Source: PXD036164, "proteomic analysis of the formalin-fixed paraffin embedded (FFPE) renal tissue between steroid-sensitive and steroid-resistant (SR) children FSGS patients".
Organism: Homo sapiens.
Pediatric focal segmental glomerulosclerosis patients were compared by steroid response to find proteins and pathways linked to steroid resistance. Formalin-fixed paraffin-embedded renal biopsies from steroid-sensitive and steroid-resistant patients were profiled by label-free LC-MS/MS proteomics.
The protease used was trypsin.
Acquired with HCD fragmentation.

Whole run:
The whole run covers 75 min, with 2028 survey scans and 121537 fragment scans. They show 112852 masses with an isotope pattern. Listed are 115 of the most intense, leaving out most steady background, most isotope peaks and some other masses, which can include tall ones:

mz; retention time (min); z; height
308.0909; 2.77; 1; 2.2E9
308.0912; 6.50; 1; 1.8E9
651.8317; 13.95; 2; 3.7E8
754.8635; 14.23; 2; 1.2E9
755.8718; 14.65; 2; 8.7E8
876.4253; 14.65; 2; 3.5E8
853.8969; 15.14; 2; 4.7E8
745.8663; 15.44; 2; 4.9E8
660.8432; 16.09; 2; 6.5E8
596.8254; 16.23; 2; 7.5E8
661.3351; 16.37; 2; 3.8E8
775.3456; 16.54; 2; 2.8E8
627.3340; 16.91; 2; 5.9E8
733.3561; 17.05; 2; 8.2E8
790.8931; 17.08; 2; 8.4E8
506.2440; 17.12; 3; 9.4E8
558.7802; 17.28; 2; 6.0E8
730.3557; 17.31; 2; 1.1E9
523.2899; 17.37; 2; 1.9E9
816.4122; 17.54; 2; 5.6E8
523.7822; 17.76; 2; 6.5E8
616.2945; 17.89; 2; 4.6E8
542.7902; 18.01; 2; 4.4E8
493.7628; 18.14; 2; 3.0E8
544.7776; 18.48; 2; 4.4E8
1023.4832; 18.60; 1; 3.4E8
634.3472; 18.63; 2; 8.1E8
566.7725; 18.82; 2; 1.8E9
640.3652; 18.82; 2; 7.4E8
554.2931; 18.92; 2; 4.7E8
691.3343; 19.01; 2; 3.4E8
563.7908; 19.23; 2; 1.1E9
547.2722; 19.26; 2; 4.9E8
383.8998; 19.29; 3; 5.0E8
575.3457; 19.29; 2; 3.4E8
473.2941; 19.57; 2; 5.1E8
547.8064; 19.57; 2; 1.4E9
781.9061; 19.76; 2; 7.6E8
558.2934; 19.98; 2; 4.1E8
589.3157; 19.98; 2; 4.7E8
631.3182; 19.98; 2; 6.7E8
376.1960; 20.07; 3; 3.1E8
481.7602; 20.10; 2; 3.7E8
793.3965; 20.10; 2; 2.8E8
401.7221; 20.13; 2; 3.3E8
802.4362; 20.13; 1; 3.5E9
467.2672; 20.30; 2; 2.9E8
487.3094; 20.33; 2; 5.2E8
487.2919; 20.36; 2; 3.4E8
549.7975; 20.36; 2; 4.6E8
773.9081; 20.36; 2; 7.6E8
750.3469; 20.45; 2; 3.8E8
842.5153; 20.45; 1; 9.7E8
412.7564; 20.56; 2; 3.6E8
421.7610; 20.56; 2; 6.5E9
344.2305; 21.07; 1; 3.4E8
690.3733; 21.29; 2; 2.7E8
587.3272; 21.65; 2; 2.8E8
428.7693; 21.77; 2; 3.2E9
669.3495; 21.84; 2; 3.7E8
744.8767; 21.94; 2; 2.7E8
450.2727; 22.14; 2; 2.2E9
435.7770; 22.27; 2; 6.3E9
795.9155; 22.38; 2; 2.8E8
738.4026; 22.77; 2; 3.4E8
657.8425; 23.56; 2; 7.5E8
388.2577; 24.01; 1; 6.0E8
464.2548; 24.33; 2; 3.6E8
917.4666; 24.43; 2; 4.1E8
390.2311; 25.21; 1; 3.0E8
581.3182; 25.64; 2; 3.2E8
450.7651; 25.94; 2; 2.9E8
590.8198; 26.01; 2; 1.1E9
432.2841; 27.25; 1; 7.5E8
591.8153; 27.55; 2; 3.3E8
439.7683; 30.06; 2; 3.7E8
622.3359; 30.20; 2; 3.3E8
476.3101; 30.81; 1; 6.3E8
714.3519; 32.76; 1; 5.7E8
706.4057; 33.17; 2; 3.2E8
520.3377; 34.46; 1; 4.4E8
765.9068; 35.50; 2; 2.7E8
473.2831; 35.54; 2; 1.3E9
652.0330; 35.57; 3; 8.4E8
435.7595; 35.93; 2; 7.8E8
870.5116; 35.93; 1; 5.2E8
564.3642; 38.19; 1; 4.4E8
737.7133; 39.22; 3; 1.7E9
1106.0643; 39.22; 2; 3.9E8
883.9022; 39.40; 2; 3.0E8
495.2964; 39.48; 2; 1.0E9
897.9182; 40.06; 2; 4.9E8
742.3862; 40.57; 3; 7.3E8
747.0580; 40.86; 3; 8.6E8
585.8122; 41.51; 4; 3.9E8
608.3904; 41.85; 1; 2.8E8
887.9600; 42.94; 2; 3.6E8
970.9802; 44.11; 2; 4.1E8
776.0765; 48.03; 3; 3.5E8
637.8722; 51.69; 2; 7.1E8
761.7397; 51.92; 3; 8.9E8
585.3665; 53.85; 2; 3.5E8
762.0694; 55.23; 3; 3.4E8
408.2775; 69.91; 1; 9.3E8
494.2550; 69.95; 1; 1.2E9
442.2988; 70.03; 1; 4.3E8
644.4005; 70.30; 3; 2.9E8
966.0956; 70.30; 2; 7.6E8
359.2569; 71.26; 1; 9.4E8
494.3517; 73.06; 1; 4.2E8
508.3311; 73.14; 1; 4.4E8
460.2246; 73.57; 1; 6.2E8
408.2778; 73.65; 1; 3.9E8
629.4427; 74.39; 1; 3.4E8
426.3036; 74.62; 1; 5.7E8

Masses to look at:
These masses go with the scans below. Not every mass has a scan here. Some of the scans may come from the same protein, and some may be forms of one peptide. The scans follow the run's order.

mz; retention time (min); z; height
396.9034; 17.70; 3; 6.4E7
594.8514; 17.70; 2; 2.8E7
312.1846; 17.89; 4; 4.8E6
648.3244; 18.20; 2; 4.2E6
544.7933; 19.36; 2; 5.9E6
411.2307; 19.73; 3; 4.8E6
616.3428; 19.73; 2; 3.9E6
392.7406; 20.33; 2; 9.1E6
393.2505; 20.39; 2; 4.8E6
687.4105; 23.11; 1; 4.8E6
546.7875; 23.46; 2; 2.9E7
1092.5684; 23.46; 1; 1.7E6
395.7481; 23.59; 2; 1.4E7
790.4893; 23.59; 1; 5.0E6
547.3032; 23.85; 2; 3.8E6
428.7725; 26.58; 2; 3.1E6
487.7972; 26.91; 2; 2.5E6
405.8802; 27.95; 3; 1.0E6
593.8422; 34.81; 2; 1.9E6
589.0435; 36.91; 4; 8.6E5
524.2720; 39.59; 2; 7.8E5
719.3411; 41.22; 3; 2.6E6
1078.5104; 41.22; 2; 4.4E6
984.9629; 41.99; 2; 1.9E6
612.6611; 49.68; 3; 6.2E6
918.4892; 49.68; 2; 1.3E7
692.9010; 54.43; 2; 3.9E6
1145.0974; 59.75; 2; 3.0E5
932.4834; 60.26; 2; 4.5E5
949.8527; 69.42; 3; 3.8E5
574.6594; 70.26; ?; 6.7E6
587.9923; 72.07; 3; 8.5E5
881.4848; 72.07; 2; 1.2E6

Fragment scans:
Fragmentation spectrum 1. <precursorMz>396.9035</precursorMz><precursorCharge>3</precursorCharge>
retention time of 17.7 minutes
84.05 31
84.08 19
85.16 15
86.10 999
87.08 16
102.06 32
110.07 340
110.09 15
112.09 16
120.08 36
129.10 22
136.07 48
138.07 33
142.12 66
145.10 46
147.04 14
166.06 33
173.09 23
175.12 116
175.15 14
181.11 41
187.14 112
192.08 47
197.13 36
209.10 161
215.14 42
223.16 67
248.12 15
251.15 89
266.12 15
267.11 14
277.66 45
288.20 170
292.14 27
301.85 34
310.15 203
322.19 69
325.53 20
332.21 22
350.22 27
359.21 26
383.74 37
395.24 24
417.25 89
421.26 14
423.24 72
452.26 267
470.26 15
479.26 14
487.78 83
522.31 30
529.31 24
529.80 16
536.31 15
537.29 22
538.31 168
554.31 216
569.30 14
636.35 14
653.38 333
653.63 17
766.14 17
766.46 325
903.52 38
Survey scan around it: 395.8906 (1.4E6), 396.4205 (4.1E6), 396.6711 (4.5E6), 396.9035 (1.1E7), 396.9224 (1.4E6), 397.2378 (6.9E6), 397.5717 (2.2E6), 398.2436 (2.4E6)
Top candidate: ITAHLVHELR [99%]
Fragment annotation:
  84.05 imm(E-H2O)
  86.10 imm(L/I)
  102.06 imm(E)
  110.07 imm(H)
  112.09 imm(R-NH3)
  145.10 internal TA-CO
  173.09 internal TA
  175.12 y1
  181.11 internal AH-CO
  187.14 a2
  197.13 b2-H2O
  209.10 internal AH
  215.14 b2
  223.16 internal HL-CO
  251.15 internal HL
  267.11 internal HE
  277.66 y4²⁺
  288.20 y2
  292.14 internal TAH-H2O
  301.85 y7³⁺
  310.15 internal TAH
  322.19 internal AHL
  325.53 y8³⁺
  359.21 y9³⁺
  383.74 y6²⁺
  395.24 a4
  417.25 y3
  421.26 internal AHLV
  423.24 b4
  452.26 y7²⁺
  479.26 y8-NH3²⁺
  487.78 y8²⁺
  538.31 y9²⁺
  554.31 y4
  636.35 y5-NH3
  653.38 y5
  766.46 y6
  903.52 y7

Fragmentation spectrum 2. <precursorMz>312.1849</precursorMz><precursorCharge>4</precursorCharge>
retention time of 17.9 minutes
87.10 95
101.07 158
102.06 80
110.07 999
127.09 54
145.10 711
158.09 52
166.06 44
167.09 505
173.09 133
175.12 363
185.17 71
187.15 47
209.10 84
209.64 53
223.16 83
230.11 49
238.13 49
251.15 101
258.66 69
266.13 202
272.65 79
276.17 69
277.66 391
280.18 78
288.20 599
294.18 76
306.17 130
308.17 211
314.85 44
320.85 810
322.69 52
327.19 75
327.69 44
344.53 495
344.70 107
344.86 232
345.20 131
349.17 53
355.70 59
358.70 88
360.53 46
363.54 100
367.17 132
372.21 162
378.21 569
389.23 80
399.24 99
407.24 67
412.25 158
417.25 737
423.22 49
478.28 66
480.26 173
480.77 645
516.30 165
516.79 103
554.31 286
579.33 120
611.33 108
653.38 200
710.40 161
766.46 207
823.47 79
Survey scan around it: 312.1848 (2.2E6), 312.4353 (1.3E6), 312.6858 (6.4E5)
Against scan 1, the neutral mass is about 57.02 Da heavier. Shared peaks include scan 1's y1, y2, y3, y4, y4²⁺, y5 and y6. Moved by the same mass, divided by the ion's charge: scan 1's b4 to 480.26, y7²⁺ to 480.77, y7³⁺ to 320.85, y8²⁺ to 516.30, y8³⁺ to 344.53.
Top candidate: ITAH[+57.0215]LVHELR [60%] / [+57.0215]-ITAHLVHELR [10%]
These differ only in where the modification sits.
Fragment annotation (best match):
  102.06 imm(E)
  110.07 imm(H)
  145.10 internal TA-CO
  158.09 y1-NH3
  173.09 internal TA
  175.12 y1
  187.15 a2
  238.13 internal AH[+57.0215]-CO
  266.13 internal AH[+57.0215]
  277.66 y4²⁺
  280.18 internal H[+57.0215]L-CO
  288.20 y2
  308.17 internal H[+57.0215]L
  320.85 y7³⁺
  327.19 y5²⁺
  344.53 y8³⁺
  349.17 internal TAH[+57.0215]-H2O
  367.17 internal TAH[+57.0215]
  378.21 y9³⁺
  399.24 y3-H2O
  417.25 y3
  478.28 internal AH[+57.0215]LV
  480.26 b4
  480.77 y7²⁺
  516.30 y8²⁺
  554.31 y4
  653.38 y5
  766.46 y6

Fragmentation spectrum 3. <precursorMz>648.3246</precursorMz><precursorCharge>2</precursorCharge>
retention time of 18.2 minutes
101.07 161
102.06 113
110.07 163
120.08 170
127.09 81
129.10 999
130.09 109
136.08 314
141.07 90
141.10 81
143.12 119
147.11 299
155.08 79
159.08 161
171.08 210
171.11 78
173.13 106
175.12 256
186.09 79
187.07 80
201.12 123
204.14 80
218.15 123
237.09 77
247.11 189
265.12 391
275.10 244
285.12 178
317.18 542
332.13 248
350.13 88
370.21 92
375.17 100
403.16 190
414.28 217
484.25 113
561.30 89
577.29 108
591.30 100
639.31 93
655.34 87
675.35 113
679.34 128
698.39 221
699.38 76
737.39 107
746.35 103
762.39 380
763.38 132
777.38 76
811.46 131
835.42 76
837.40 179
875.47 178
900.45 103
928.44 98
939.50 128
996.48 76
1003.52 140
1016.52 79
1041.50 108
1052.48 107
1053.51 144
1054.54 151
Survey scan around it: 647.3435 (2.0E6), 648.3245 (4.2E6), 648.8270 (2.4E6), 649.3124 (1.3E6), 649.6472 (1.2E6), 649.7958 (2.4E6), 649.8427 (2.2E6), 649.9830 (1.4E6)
Top candidate: EYGALSNM[+15.9949]PVAK [99%]
Fragment annotation:
  102.06 a1
  129.10 y1-H2O
  130.09 y1-NH3
  136.08 imm(Y)
  147.11 y1
  201.12 y2-NH3
  218.15 y2
  265.12 a2
  275.10 b2-H2O
  332.13 b3-H2O
  350.13 b3
  403.16 b4-H2O
  414.28 y4
  561.30 y5
  639.31 p-H2O²⁺
  675.35 y6
  762.39 y7
  875.47 y8
  1003.52 y10

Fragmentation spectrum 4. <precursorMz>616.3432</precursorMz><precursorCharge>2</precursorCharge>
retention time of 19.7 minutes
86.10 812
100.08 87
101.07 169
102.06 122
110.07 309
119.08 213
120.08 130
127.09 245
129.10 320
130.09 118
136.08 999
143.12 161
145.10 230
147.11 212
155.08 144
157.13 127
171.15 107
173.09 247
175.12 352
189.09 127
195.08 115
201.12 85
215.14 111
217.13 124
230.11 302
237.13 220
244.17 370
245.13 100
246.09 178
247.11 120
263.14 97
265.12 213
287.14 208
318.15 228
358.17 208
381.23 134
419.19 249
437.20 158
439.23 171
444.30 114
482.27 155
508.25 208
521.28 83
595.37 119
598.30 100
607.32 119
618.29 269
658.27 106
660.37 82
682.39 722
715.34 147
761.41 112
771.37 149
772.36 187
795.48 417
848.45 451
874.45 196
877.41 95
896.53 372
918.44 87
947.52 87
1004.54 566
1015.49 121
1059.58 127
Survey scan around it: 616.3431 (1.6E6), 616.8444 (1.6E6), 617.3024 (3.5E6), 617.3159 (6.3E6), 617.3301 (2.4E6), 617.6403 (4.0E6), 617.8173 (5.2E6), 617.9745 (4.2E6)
Top candidate: ATYTISITHPK [99%]
Fragment annotation:
  86.10 imm(L/I)
  110.07 imm(H)
  129.10 y1-H2O
  130.09 y1-NH3
  136.08 imm(Y)
  145.10 a2
  147.11 y1
  155.08 b2-H2O
  173.09 b2
  201.12 internal IS
  215.14 internal TI
  237.13 internal TY-CO
  244.17 y2
  247.11 internal TY-H2O
  265.12 internal TY
  318.15 b3-H2O
  381.23 y3
  419.19 b4-H2O
  437.20 b4
  439.23 internal SITH
  482.27 y4
  595.37 y5
  682.39 y6
  795.48 y7
  896.53 y8
  1059.58 y9

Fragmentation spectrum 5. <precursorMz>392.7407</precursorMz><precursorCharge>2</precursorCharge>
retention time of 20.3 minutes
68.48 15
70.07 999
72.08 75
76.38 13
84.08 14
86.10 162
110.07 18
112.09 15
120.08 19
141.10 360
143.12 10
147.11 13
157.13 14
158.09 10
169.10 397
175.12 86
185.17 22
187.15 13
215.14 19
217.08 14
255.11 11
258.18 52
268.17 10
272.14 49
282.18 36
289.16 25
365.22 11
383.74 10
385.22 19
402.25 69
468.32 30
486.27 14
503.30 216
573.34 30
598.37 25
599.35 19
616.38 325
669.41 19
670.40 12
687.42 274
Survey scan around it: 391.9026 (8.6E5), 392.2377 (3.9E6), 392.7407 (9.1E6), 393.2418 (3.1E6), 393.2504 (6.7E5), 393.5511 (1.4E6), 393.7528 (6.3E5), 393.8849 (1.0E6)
Top candidate: PALTINR [99%]
Fragment annotation:
  70.07 imm(P)
  86.10 imm(L/I)
  112.09 imm(R-NH3)
  141.10 a2
  158.09 y1-NH3
  169.10 b2
  175.12 y1
  187.15 internal LT-CO
  215.14 internal LT
  272.14 y2-NH3
  282.18 b3
  289.16 y2
  365.22 b4-H2O
  383.74 p-H2O²⁺
  385.22 y3-NH3
  402.25 y3
  486.27 y4-NH3
  503.30 y4
  598.37 y5-H2O
  599.35 y5-NH3
  616.38 y5
  669.41 y6-H2O
  687.42 y6

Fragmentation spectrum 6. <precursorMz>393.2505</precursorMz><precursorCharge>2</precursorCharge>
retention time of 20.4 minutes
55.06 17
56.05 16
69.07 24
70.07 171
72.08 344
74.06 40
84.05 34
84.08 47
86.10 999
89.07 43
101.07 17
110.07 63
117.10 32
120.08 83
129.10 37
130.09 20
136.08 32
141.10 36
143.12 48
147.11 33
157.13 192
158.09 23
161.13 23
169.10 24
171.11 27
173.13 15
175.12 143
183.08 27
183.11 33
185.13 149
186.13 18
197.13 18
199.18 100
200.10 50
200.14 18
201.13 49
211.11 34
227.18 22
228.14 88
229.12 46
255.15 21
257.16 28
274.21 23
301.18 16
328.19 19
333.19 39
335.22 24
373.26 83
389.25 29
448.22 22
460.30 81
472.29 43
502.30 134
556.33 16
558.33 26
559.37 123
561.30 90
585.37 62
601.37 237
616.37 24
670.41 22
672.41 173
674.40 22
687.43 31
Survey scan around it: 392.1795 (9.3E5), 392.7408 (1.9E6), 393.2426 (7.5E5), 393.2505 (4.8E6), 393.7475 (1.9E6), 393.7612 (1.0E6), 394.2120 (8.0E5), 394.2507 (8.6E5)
Top candidate: IAVEVVR [75%]
Fragment annotation:
  72.08 imm(V)
  84.05 imm(E-H2O)
  86.10 imm(L/I)
  143.12 internal AV-CO
  157.13 a2
  158.09 y1-NH3
  171.11 internal AV
  175.12 y1
  185.13 b2
  201.13 internal VE-CO
  211.11 internal VE-H2O
  229.12 internal VE
  257.16 y2-NH3
  301.18 y5²⁺
  328.19 internal VEV
  373.26 y3
  502.30 y4
  601.37 y5
  672.41 y6

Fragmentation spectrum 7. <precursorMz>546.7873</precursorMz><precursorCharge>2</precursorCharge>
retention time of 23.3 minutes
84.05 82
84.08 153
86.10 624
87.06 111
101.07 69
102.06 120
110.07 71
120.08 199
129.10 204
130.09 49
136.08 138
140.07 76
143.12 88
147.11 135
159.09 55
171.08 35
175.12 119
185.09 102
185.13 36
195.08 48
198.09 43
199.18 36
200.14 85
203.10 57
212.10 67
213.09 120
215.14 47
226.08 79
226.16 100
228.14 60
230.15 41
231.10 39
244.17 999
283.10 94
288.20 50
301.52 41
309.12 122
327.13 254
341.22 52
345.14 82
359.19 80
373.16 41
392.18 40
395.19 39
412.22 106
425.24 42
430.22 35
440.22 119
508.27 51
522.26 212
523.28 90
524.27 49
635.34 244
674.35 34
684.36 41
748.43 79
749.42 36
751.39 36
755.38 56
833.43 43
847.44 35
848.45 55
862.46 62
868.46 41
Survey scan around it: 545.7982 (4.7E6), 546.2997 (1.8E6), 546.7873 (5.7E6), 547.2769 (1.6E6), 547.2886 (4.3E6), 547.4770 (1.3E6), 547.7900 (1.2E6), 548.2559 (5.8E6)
Top candidate: ETNLLYDPK [99%]
Fragment annotation:
  84.05 imm(E-H2O)
  84.08 imm(K-NH3)
  86.10 imm(L/I)
  87.06 imm(N)
  102.06 a1
  129.10 y1-H2O
  130.09 y1-NH3
  136.08 imm(Y)
  147.11 y1
  200.14 internal NL-CO
  203.10 a2
  213.09 b2-H2O
  228.14 internal NL
  231.10 b2
  244.17 y2
  327.13 b3-H2O
  341.22 internal NLL
  345.14 b3
  359.19 y3
  392.18 internal LYD
  440.22 b4-H2O
  522.26 y4
  635.34 y5
  748.43 y6
  862.46 y7

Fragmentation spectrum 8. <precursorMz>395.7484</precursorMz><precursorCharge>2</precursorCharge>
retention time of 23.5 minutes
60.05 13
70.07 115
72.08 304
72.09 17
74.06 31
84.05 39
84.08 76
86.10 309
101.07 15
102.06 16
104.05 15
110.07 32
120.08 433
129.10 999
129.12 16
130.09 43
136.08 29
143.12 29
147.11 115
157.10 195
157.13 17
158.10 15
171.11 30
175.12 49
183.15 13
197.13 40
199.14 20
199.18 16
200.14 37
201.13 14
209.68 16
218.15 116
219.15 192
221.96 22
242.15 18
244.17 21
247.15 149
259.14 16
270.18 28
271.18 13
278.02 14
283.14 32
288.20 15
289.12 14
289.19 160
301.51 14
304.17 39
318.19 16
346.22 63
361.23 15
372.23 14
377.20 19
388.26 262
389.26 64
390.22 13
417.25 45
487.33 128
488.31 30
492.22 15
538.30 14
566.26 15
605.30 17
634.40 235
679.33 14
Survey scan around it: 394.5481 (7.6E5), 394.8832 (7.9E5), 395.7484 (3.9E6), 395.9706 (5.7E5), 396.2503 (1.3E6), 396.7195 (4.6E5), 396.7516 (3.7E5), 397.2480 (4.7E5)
Top candidate: GVFVVAAK [99%]
Fragment annotation:
  72.08 imm(V)
  84.08 imm(K-NH3)
  120.08 imm(F)
  129.10 a2
  130.09 y1-NH3
  143.12 internal VA-CO
  147.11 y1
  157.10 b2
  171.11 internal VA
  199.14 internal VV
  200.14 y2-H2O
  201.13 y2-NH3
  218.15 y2
  219.15 internal VF-CO
  242.15 internal VAA
  244.17 y5²⁺
  247.15 internal VF
  270.18 internal VVA
  271.18 y3-H2O
  289.19 y3
  304.17 b3
  346.22 internal VFV
  388.26 y4
  417.25 internal FVVA
  487.33 y5
  634.40 y6

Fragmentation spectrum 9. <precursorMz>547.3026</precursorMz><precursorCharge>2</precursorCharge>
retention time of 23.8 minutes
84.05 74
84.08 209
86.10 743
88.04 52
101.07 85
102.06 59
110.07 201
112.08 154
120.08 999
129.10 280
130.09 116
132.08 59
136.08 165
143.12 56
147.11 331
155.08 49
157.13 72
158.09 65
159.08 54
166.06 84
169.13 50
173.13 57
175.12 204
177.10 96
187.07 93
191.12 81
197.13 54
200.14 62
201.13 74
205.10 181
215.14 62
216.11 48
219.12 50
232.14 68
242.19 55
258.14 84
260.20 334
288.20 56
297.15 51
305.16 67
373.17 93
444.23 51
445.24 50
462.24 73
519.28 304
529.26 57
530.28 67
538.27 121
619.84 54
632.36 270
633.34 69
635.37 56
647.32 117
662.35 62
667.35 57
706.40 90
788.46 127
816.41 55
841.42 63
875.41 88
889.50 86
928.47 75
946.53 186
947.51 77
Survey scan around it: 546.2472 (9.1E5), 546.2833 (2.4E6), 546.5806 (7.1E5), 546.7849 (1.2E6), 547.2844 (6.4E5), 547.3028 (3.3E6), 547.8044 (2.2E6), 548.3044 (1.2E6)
Top candidate: FGTK[+27.9949]LGSDIK [90%]
Fragment annotation:
  84.08 imm(K-NH3)
  86.10 imm(L/I)
  88.04 imm(D)
  120.08 imm(F)
  129.10 y1-H2O
  130.09 y1-NH3
  147.11 y1
  159.08 internal GT
  177.10 a2
  205.10 b2
  242.19 y2-H2O
  258.14 internal TK[+27.9949]
  260.20 y2
  373.17 internal LGSD
  444.23 b4-H2O
  462.24 b4
  519.28 y5
  632.36 y6
  788.46 y7
  889.50 y8
  946.53 y9

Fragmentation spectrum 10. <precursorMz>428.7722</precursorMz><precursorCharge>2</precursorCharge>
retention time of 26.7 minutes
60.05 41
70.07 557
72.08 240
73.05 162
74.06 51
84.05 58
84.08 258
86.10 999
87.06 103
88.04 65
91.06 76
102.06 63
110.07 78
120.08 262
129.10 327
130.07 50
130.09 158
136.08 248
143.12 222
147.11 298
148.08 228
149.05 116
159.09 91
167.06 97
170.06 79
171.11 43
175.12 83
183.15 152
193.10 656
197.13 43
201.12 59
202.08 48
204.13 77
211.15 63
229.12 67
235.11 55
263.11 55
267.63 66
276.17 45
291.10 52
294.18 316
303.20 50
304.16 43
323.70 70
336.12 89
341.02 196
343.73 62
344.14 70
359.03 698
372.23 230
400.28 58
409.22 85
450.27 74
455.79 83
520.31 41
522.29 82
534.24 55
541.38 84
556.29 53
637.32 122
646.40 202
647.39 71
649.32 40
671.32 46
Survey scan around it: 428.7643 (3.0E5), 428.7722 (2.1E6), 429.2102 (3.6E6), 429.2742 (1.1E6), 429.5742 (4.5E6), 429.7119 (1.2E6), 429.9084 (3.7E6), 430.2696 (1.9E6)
Top candidate: LPPVFK[+27.9949]K [90%]
Fragment annotation:
  70.07 imm(P)
  72.08 imm(V)
  84.08 imm(K-NH3)
  86.10 imm(L/I)
  120.08 imm(F)
  129.10 y1-H2O
  130.09 y1-NH3
  147.11 y1
  183.15 a2
  211.15 b2
  294.18 internal PPV
  303.20 y2
  323.70 y5²⁺
  372.23 y6²⁺
  450.27 y3
  646.40 y5

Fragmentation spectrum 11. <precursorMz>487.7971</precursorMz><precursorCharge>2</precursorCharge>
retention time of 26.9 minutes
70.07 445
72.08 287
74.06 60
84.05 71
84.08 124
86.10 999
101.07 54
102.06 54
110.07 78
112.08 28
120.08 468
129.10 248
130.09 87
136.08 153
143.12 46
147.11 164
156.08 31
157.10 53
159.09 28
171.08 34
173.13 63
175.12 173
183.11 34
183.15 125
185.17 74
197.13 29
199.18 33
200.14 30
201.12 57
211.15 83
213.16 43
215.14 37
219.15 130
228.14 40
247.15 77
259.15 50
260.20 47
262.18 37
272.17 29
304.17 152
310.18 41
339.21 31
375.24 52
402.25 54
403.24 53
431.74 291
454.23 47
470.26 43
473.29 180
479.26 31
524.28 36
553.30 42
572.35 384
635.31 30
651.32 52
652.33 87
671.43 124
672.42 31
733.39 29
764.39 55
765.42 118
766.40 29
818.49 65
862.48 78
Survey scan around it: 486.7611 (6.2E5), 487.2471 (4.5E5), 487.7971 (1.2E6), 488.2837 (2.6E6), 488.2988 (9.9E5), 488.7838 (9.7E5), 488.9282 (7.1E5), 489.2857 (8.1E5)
Against scan 8, this peptide measures about 184.10 Da heavier. The peaks in common include scan 8's b2 and b3. Moved by the same mass: scan 8's y2 to 402.25 (y3 here), y3 to 473.29 (y4 here), y4 to 572.35 (y5 here), y5 to 671.43 (y6 here), y6 to 818.49 (y7 here).
Top candidate: GVFVVAAK[+27.9949]R [90%]
Fragment annotation:
  72.08 imm(V)
  120.08 imm(F)
  129.10 a2
  157.10 b2
  175.12 y1
  304.17 b3
  375.24 a4
  402.25 y3
  403.24 b4
  473.29 y4
  572.35 y5
  671.43 y6
  818.49 y7

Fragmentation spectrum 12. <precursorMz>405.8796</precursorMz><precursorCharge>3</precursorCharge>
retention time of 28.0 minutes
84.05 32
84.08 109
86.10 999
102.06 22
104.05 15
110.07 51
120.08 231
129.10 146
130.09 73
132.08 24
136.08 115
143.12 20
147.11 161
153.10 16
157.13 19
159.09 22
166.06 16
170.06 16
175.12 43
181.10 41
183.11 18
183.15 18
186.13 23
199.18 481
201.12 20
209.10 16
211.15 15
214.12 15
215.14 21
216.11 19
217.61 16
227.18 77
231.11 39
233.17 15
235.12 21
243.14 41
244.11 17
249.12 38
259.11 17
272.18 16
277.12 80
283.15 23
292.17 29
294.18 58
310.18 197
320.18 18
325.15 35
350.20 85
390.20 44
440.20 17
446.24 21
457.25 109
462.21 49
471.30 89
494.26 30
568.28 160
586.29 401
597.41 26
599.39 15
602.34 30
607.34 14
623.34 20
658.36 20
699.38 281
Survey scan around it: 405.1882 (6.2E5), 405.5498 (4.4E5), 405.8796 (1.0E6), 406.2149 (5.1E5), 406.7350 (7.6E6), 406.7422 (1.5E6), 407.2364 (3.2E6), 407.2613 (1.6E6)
Top candidate: unidentified

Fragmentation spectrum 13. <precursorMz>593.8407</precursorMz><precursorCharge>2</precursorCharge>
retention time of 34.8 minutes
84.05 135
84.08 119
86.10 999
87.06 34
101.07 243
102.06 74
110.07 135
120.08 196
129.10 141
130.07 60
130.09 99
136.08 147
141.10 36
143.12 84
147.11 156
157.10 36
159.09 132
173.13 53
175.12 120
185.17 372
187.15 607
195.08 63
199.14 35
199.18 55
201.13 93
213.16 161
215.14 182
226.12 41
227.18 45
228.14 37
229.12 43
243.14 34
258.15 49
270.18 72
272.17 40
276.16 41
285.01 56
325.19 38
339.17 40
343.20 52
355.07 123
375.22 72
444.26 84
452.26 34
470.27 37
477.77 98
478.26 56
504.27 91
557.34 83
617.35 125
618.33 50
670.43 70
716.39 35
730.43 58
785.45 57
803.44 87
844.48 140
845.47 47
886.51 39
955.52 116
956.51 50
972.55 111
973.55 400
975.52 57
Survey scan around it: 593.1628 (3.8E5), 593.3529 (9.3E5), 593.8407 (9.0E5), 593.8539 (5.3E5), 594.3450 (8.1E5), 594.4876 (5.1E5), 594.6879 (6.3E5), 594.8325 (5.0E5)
Top candidate: TLQNILEVEK [99%]
Fragment annotation:
  84.05 imm(E-H2O)
  84.08 imm(K-NH3)
  86.10 imm(L/I)
  87.06 imm(N)
  101.07 imm(Q)
  102.06 imm(E)
  129.10 y1-H2O
  130.09 y1-NH3
  147.11 y1
  187.15 a2
  199.18 internal IL-CO
  201.13 internal EV-CO
  215.14 b2
  227.18 internal IL
  228.14 internal NI
  229.12 internal EV
  258.15 y2-H2O
  276.16 y2
  325.19 b3-H2O
  343.20 b3
  375.22 y3
  470.27 internal NILE
  477.77 y8-H2O²⁺
  478.26 y8-NH3²⁺
  504.27 y4
  617.35 y5
  844.48 y7
  955.52 y8-NH3
  972.55 y8

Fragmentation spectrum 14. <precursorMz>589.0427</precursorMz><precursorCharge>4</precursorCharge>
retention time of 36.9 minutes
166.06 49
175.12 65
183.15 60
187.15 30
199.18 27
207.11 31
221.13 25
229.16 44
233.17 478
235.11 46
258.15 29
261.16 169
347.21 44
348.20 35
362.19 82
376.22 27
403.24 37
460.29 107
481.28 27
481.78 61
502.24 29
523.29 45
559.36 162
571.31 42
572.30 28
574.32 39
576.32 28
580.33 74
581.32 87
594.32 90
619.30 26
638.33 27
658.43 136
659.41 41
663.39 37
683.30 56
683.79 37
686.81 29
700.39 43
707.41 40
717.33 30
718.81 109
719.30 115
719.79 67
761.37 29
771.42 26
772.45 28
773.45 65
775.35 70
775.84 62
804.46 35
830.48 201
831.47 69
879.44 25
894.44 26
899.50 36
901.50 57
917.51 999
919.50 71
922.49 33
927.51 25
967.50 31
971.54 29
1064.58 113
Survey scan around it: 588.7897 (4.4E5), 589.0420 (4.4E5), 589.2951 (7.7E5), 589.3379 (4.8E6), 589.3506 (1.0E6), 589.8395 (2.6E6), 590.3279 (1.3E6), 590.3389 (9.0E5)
Top candidate: KGDTFSC[+57.0215]M[+15.9949]VGHEALPLAFTQK [35%]
Fragment annotation:
  376.22 y3
  523.29 y4
  576.32 y5-H2O
  594.32 y5
  707.41 y6
  718.81 b13²⁺
  775.35 b14²⁺
  804.46 y7
  894.44 y16-NH3²⁺

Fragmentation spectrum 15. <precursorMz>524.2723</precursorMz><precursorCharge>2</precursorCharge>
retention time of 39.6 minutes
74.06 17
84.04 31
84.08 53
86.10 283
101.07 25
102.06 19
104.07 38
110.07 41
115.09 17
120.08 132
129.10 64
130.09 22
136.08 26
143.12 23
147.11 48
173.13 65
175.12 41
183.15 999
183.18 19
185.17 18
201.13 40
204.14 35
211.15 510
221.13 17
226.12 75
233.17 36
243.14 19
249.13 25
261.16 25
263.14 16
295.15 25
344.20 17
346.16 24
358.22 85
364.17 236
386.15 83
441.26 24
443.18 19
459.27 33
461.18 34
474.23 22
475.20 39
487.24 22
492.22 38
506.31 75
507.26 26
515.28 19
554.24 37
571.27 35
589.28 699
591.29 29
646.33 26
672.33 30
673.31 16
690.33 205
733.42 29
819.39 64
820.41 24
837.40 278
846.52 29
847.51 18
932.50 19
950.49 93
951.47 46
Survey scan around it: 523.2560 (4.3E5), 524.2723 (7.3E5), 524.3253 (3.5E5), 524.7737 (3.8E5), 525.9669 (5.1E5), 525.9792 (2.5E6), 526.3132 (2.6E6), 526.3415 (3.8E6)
Top candidate: PLFTPQC[+57.0215]GK [99%]
Fragment annotation:
  74.06 imm(T)
  84.04 imm(Q-NH3)
  84.08 imm(K-NH3)
  86.10 imm(L/I)
  101.07 imm(Q)
  120.08 imm(F)
  129.10 y1-H2O
  130.09 y1-NH3
  147.11 y1
  183.15 a2
  204.14 y2
  211.15 b2
  221.13 internal FT-CO
  226.12 internal PQ
  249.13 internal FT
  261.16 internal LF
  295.15 y5²⁺
  346.16 y3-H2O
  358.22 b3
  364.17 y3
  386.15 internal PQC[+57.0215]
  441.26 b4-H2O
  459.27 b4
  475.20 y4-NH3
  492.22 y4
  589.28 y5
  673.31 y6-NH3
  690.33 y6
  819.39 y7-H2O
  837.40 y7
  950.49 y8

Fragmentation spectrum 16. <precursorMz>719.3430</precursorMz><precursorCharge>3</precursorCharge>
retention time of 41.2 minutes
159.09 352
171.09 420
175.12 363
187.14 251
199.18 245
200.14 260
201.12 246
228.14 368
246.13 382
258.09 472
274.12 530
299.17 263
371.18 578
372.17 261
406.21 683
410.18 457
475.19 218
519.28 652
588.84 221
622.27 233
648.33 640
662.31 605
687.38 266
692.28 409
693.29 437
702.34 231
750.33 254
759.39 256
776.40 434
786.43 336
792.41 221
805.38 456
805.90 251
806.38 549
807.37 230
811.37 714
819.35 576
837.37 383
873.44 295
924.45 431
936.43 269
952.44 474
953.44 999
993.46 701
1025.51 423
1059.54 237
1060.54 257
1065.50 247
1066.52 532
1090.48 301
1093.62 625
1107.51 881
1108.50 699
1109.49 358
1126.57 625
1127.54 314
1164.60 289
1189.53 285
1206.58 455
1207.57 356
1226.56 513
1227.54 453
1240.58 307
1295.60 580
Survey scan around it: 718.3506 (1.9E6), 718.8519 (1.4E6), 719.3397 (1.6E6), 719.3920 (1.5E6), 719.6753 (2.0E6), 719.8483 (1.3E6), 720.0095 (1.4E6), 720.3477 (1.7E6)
Top candidate: LC[+57.0215]GSGFQSIVNGC[+57.0215]QEIC[+57.0215]VK [99%]
Fragment annotation:
  246.13 a2
  274.12 b2
  406.21 y3
  475.19 b5
  622.27 b6
  648.33 y5
  750.33 b7
  759.39 y6-NH3
  776.40 y6
  819.35 b8-H2O
  837.37 b8
  936.43 y7
  993.46 y8
  1090.48 y9-NH3
  1107.51 y9
  1189.53 y10-NH3

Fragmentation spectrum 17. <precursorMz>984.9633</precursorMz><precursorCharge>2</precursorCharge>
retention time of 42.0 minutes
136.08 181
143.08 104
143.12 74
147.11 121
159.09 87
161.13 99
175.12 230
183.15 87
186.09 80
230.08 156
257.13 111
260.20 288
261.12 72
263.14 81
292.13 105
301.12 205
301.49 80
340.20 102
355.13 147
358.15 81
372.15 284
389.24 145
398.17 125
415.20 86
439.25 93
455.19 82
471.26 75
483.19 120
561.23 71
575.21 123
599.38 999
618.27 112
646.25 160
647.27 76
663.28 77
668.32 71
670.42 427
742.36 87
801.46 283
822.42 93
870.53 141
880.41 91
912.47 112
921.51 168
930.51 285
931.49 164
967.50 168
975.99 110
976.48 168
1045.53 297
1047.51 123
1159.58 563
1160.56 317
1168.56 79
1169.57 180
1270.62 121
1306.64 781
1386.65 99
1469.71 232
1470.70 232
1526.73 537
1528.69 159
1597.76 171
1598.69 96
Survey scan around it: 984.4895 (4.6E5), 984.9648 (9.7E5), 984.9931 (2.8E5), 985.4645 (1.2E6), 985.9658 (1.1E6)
Top candidate: AANDAGYFNDEMAPIEVK[+14.0157] [85%]
Fragment annotation:
  136.08 imm(Y)
  143.08 b2
  143.12 y1-H2O
  161.13 y1
  186.09 internal AN
  230.08 internal ND
  257.13 b3
  260.20 y2
  292.13 internal AGY
  301.12 internal AND
  355.13 b4-NH3
  389.24 y3
  483.19 b6-NH3
  599.38 y5
  646.25 b7-NH3
  663.28 b7
  670.42 y6
  801.46 y7
  930.51 y8
  1045.53 y9
  1159.58 y10
  1306.64 y11
  1469.71 y12
  1526.73 y13
  1597.76 y14

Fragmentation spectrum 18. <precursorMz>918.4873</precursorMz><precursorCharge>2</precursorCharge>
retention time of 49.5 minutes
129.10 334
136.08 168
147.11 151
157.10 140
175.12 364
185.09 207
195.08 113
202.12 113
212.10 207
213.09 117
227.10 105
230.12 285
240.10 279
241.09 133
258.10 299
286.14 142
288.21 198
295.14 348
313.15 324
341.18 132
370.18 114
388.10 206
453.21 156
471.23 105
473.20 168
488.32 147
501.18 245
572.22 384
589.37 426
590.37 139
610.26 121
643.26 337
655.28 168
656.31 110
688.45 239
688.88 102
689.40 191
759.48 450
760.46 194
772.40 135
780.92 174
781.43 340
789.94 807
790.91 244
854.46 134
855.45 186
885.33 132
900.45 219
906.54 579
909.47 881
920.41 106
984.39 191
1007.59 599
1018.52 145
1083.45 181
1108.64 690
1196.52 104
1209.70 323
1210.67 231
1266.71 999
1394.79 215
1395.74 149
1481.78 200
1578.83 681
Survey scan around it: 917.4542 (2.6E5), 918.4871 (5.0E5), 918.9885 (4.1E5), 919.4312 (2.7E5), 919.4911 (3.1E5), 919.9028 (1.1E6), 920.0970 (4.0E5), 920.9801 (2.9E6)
Top candidate: QEPSQGTTTFAVTSILR [99%]
Fragment annotation:
  157.10 internal PS-CO
  175.12 y1
  185.09 internal PS
  227.10 internal EP
  230.12 a2
  240.10 b2-H2O
  241.09 b2-NH3
  258.10 b2
  288.21 y2
  295.14 internal PSQ-H2O
  313.15 internal PSQ
  370.18 internal PSQG
  471.23 internal PSQGT
  488.32 y4
  589.37 y5
  610.26 b6-NH3
  688.88 y13-H2O²⁺
  759.48 y7
  780.92 y15-H2O²⁺
  781.43 y15-NH3²⁺
  789.94 y15²⁺
  854.46 y16²⁺
  906.54 y8
  909.47 p-H2O²⁺
  1007.59 y9
  1108.64 y10
  1209.70 y11
  1266.71 y12
  1394.79 y13
  1481.78 y14
  1578.83 y15

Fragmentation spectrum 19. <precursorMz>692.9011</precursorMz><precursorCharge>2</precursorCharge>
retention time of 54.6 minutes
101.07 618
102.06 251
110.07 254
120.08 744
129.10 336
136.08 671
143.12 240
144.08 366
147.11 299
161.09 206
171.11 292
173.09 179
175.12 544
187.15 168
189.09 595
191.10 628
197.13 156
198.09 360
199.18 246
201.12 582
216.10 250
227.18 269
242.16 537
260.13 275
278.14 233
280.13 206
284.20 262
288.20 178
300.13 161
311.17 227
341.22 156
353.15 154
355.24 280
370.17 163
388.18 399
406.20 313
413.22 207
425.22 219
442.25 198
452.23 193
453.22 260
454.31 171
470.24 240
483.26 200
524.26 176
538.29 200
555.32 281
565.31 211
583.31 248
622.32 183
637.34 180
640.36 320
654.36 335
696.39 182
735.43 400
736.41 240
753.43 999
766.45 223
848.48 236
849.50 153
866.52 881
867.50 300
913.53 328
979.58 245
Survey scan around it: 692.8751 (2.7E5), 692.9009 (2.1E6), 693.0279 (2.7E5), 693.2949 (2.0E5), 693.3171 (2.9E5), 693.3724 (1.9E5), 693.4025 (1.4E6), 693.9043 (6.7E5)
Top candidate: IGGGQGIAVIIQSTA [99%]
Fragment annotation:
  101.07 imm(Q)
  143.12 a2
  171.11 b2
  173.09 y2-H2O
  191.10 y2
  260.13 y3-H2O
  278.14 y3
  284.20 internal IAV
  341.22 internal GIAV
  355.24 internal IIQ
  406.20 y4
  413.22 b5
  452.23 b6-H2O
  453.22 b6-NH3
  470.24 b6
  565.31 b7-H2O
  637.34 b8-NH3
  654.36 b8
  736.41 b9-NH3
  753.43 b9
  849.50 b10-NH3
  866.52 b10

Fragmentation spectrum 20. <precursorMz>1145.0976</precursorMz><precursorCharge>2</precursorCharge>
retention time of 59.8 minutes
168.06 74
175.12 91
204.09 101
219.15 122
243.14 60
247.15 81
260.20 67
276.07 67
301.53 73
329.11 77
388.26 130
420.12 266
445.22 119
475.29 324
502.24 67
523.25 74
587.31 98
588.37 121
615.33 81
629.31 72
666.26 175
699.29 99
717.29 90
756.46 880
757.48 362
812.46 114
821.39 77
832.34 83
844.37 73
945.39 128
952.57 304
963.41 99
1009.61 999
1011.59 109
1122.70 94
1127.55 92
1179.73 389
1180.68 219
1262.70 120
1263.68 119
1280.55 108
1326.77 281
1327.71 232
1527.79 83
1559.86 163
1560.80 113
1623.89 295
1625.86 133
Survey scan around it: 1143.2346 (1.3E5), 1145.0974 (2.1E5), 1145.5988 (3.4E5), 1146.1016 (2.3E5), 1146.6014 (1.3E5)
Top candidate: FVSGC[+57.0215]DPSIM[+15.9949]GIGPVPAISGALK [98%]
Fragment annotation:
  219.15 a2
  247.15 b2
  260.20 y2
  276.07 internal C[+57.0215]D
  388.26 y4
  420.12 internal SGC[+57.0215]D
  475.29 y5
  588.37 y6
  666.26 b6
  756.46 y8
  812.46 y17²⁺
  832.34 b8-H2O
  952.57 y10
  963.41 b9
  1009.61 y11
  1122.70 y12
  1179.73 y13
  1280.55 b12
  1326.77 y14
  1623.89 y17

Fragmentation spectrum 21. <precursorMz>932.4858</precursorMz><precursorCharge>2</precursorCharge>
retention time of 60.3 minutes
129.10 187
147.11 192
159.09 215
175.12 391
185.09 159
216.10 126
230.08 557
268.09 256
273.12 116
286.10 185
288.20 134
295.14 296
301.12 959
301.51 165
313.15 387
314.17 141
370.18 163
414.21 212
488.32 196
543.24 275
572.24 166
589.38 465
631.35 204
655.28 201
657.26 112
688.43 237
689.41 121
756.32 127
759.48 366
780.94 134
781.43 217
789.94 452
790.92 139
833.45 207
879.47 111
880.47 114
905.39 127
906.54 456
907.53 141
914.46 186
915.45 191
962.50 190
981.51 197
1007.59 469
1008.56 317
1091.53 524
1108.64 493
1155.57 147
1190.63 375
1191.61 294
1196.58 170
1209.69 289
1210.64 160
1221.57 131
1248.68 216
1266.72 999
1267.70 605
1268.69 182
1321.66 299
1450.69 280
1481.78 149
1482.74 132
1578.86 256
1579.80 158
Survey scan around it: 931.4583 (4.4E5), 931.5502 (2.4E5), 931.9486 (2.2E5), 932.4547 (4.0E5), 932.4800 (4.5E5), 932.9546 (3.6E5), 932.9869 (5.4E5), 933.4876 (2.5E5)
Against scan 18, the neutral mass is about 28.00 Da heavier. The peaks in common include that scan's y4, y7, y8, y9, y10, y11, y12 and y14. Shifted by that mass: that scan's b2 to 286.10.
Top candidate: [+27.9949]-QEPSQGTTTFAVTSILR [80%]
Fragment annotation:
  175.12 y1
  268.09 b2-H2O
  273.12 internal SQG
  286.10 b2
  288.20 y2
  488.32 y4
  688.43 y6
  756.32 b7
  759.48 y7
  906.54 y8
  1007.59 y9
  1108.64 y10
  1209.69 y11
  1248.68 y12-H2O
  1266.72 y12
  1481.78 y14
  1578.86 y15

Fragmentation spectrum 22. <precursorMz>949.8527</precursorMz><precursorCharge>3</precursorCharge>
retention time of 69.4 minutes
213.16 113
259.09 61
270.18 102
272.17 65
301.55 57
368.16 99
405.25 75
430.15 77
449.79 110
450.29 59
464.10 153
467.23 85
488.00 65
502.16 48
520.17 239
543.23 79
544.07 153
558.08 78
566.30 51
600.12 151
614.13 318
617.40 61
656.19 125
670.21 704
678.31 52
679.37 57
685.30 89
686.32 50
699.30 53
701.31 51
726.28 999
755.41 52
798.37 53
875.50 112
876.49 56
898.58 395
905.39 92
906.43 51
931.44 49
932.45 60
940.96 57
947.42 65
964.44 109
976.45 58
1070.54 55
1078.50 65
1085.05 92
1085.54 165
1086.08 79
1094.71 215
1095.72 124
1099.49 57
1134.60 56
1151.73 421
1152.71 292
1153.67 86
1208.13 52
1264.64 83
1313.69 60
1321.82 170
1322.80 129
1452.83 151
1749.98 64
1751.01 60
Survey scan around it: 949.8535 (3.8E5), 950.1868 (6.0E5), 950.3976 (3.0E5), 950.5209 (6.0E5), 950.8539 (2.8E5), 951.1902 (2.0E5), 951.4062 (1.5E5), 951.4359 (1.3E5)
Top candidate: IVGYFVSGC[+57.0215]DPSIMGIGPVPAISGALK[+14.0157]K [35%]
Fragment annotation:
  213.16 b2
  270.18 b3
  368.16 internal GYF
  449.79 y9²⁺
  467.23 internal VGYF
  617.40 y6
  679.37 b6
  875.50 y18²⁺
  898.58 y9
  1094.71 y11
  1134.60 y23²⁺
  1151.73 y12
  1208.13 y24²⁺
  1321.82 y14
  1452.83 y15

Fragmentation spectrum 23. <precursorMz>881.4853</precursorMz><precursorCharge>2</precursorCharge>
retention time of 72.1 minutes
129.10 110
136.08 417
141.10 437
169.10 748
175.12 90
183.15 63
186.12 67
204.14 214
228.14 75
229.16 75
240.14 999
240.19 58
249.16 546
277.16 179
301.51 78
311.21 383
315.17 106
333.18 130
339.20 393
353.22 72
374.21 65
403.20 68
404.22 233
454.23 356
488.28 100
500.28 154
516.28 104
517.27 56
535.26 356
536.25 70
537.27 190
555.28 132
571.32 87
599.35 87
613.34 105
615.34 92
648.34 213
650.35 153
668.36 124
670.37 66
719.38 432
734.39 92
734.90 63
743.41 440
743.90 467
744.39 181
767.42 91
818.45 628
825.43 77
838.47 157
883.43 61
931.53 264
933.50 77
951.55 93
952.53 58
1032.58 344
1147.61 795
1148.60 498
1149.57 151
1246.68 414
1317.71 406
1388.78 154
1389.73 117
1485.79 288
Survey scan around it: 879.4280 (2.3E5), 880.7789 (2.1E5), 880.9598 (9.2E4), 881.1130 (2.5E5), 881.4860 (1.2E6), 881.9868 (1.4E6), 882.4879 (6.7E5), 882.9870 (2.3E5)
Top candidate: LYPAAVDTIVAIMAEGK [99%]
Fragment annotation:
  129.10 y1-H2O
  136.08 imm(Y)
  141.10 internal PA-CO
  169.10 internal PA
  186.12 y2-H2O
  204.14 y2
  240.14 internal PAA
  249.16 a2
  277.16 b2
  315.17 y3-H2O
  333.18 y3
  339.20 internal PAAV
  374.21 b3
  403.20 internal YPAA
  404.22 y4
  454.23 internal PAAVD
  516.28 b5
  535.26 y5
  555.28 internal PAAVDT
  615.34 b6
  648.34 y6
  650.35 y13-H2O²⁺
  719.38 y7
  734.39 y15-H2O²⁺
  734.90 y15-NH3²⁺
  743.41 y15²⁺
  818.45 y8
  931.53 y9
  1032.58 y10
  1147.61 y11
  1246.68 y12
  1317.71 y13
  1485.79 y15

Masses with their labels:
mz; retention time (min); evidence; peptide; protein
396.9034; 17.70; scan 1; ITAHLVHELR; ACAA2
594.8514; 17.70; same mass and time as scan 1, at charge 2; ITAHLVHELR; ACAA2
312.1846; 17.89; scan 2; ITAH[+57.0215]LVHELR (uncertain); ACAA2, if the peptide is right
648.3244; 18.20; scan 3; EYGALSNM[+15.9949]PVAK; ENPEP
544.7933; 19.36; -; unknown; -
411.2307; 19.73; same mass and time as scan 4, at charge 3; ATYTISITHPK; ENPEP
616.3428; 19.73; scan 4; ATYTISITHPK; ENPEP
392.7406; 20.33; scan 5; PALTINR; ACAA2
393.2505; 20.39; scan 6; IAVEVVR (uncertain); -
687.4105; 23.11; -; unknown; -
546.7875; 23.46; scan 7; ETNLLYDPK; ENPEP
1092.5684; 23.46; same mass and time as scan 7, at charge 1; ETNLLYDPK; ENPEP
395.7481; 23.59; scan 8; GVFVVAAK; ACAA2
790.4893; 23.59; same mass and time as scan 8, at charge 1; GVFVVAAK; ACAA2
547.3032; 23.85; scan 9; FGTK[+27.9949]LGSDIK; ACAA2
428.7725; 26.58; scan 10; LPPVFK[+27.9949]K; ACAA2
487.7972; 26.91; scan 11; GVFVVAAK[+27.9949]R; ACAA2
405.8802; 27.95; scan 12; unknown; -
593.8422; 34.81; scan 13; TLQNILEVEK; GLTP
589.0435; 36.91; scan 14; KGDTFSC[+57.0215]M[+15.9949]VGHEALPLAFTQK (only a guess); IGHA1, if the peptide is right
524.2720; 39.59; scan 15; PLFTPQC[+57.0215]GK; ADH1B (or a close relative)
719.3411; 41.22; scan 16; LC[+57.0215]GSGFQSIVNGC[+57.0215]QEIC[+57.0215]VK; ACAA2
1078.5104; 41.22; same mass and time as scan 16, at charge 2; LC[+57.0215]GSGFQSIVNGC[+57.0215]QEIC[+57.0215]VK; ACAA2
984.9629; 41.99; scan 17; AANDAGYFNDEMAPIEVK[+14.0157]; ACAA2
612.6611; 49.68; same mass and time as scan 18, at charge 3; QEPSQGTTTFAVTSILR; IGHA1
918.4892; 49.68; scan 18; QEPSQGTTTFAVTSILR; IGHA1
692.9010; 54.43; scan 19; IGGGQGIAVIIQSTA; ACAA2
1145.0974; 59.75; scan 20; FVSGC[+57.0215]DPSIM[+15.9949]GIGPVPAISGALK; ACAA2
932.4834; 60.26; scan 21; [+27.9949]-QEPSQGTTTFAVTSILR (uncertain); IGHA1, if the peptide is right
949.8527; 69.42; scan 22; IVGYFVSGC[+57.0215]DPSIMGIGPVPAISGALK[+14.0157]K (only a guess); ACAA2, if the peptide is right
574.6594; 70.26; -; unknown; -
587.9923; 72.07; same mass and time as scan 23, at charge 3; LYPAAVDTIVAIMAEGK; MCTS1
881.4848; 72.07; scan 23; LYPAAVDTIVAIMAEGK; MCTS1

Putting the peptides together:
- Scans 1, 5, 8, 9, 10, 11, 16, 17, 19 and 20: 10 peptides of 3-ketoacyl-CoA thiolase, mitochondrial (ACAA2, P42765). These scans cover residues 6-14, 84-109, 134-143, 192-209, 235-241, 283-305, 361-370 and 383-397 of its 397 residues. Scans 2 and 22 may belong here too.
- Scans 3, 4 and 7: 3 peptides of Glutamyl aminopeptidase (ENPEP, Q07075). These scans cover residues 241-263 and 369-377 of its 957 residues.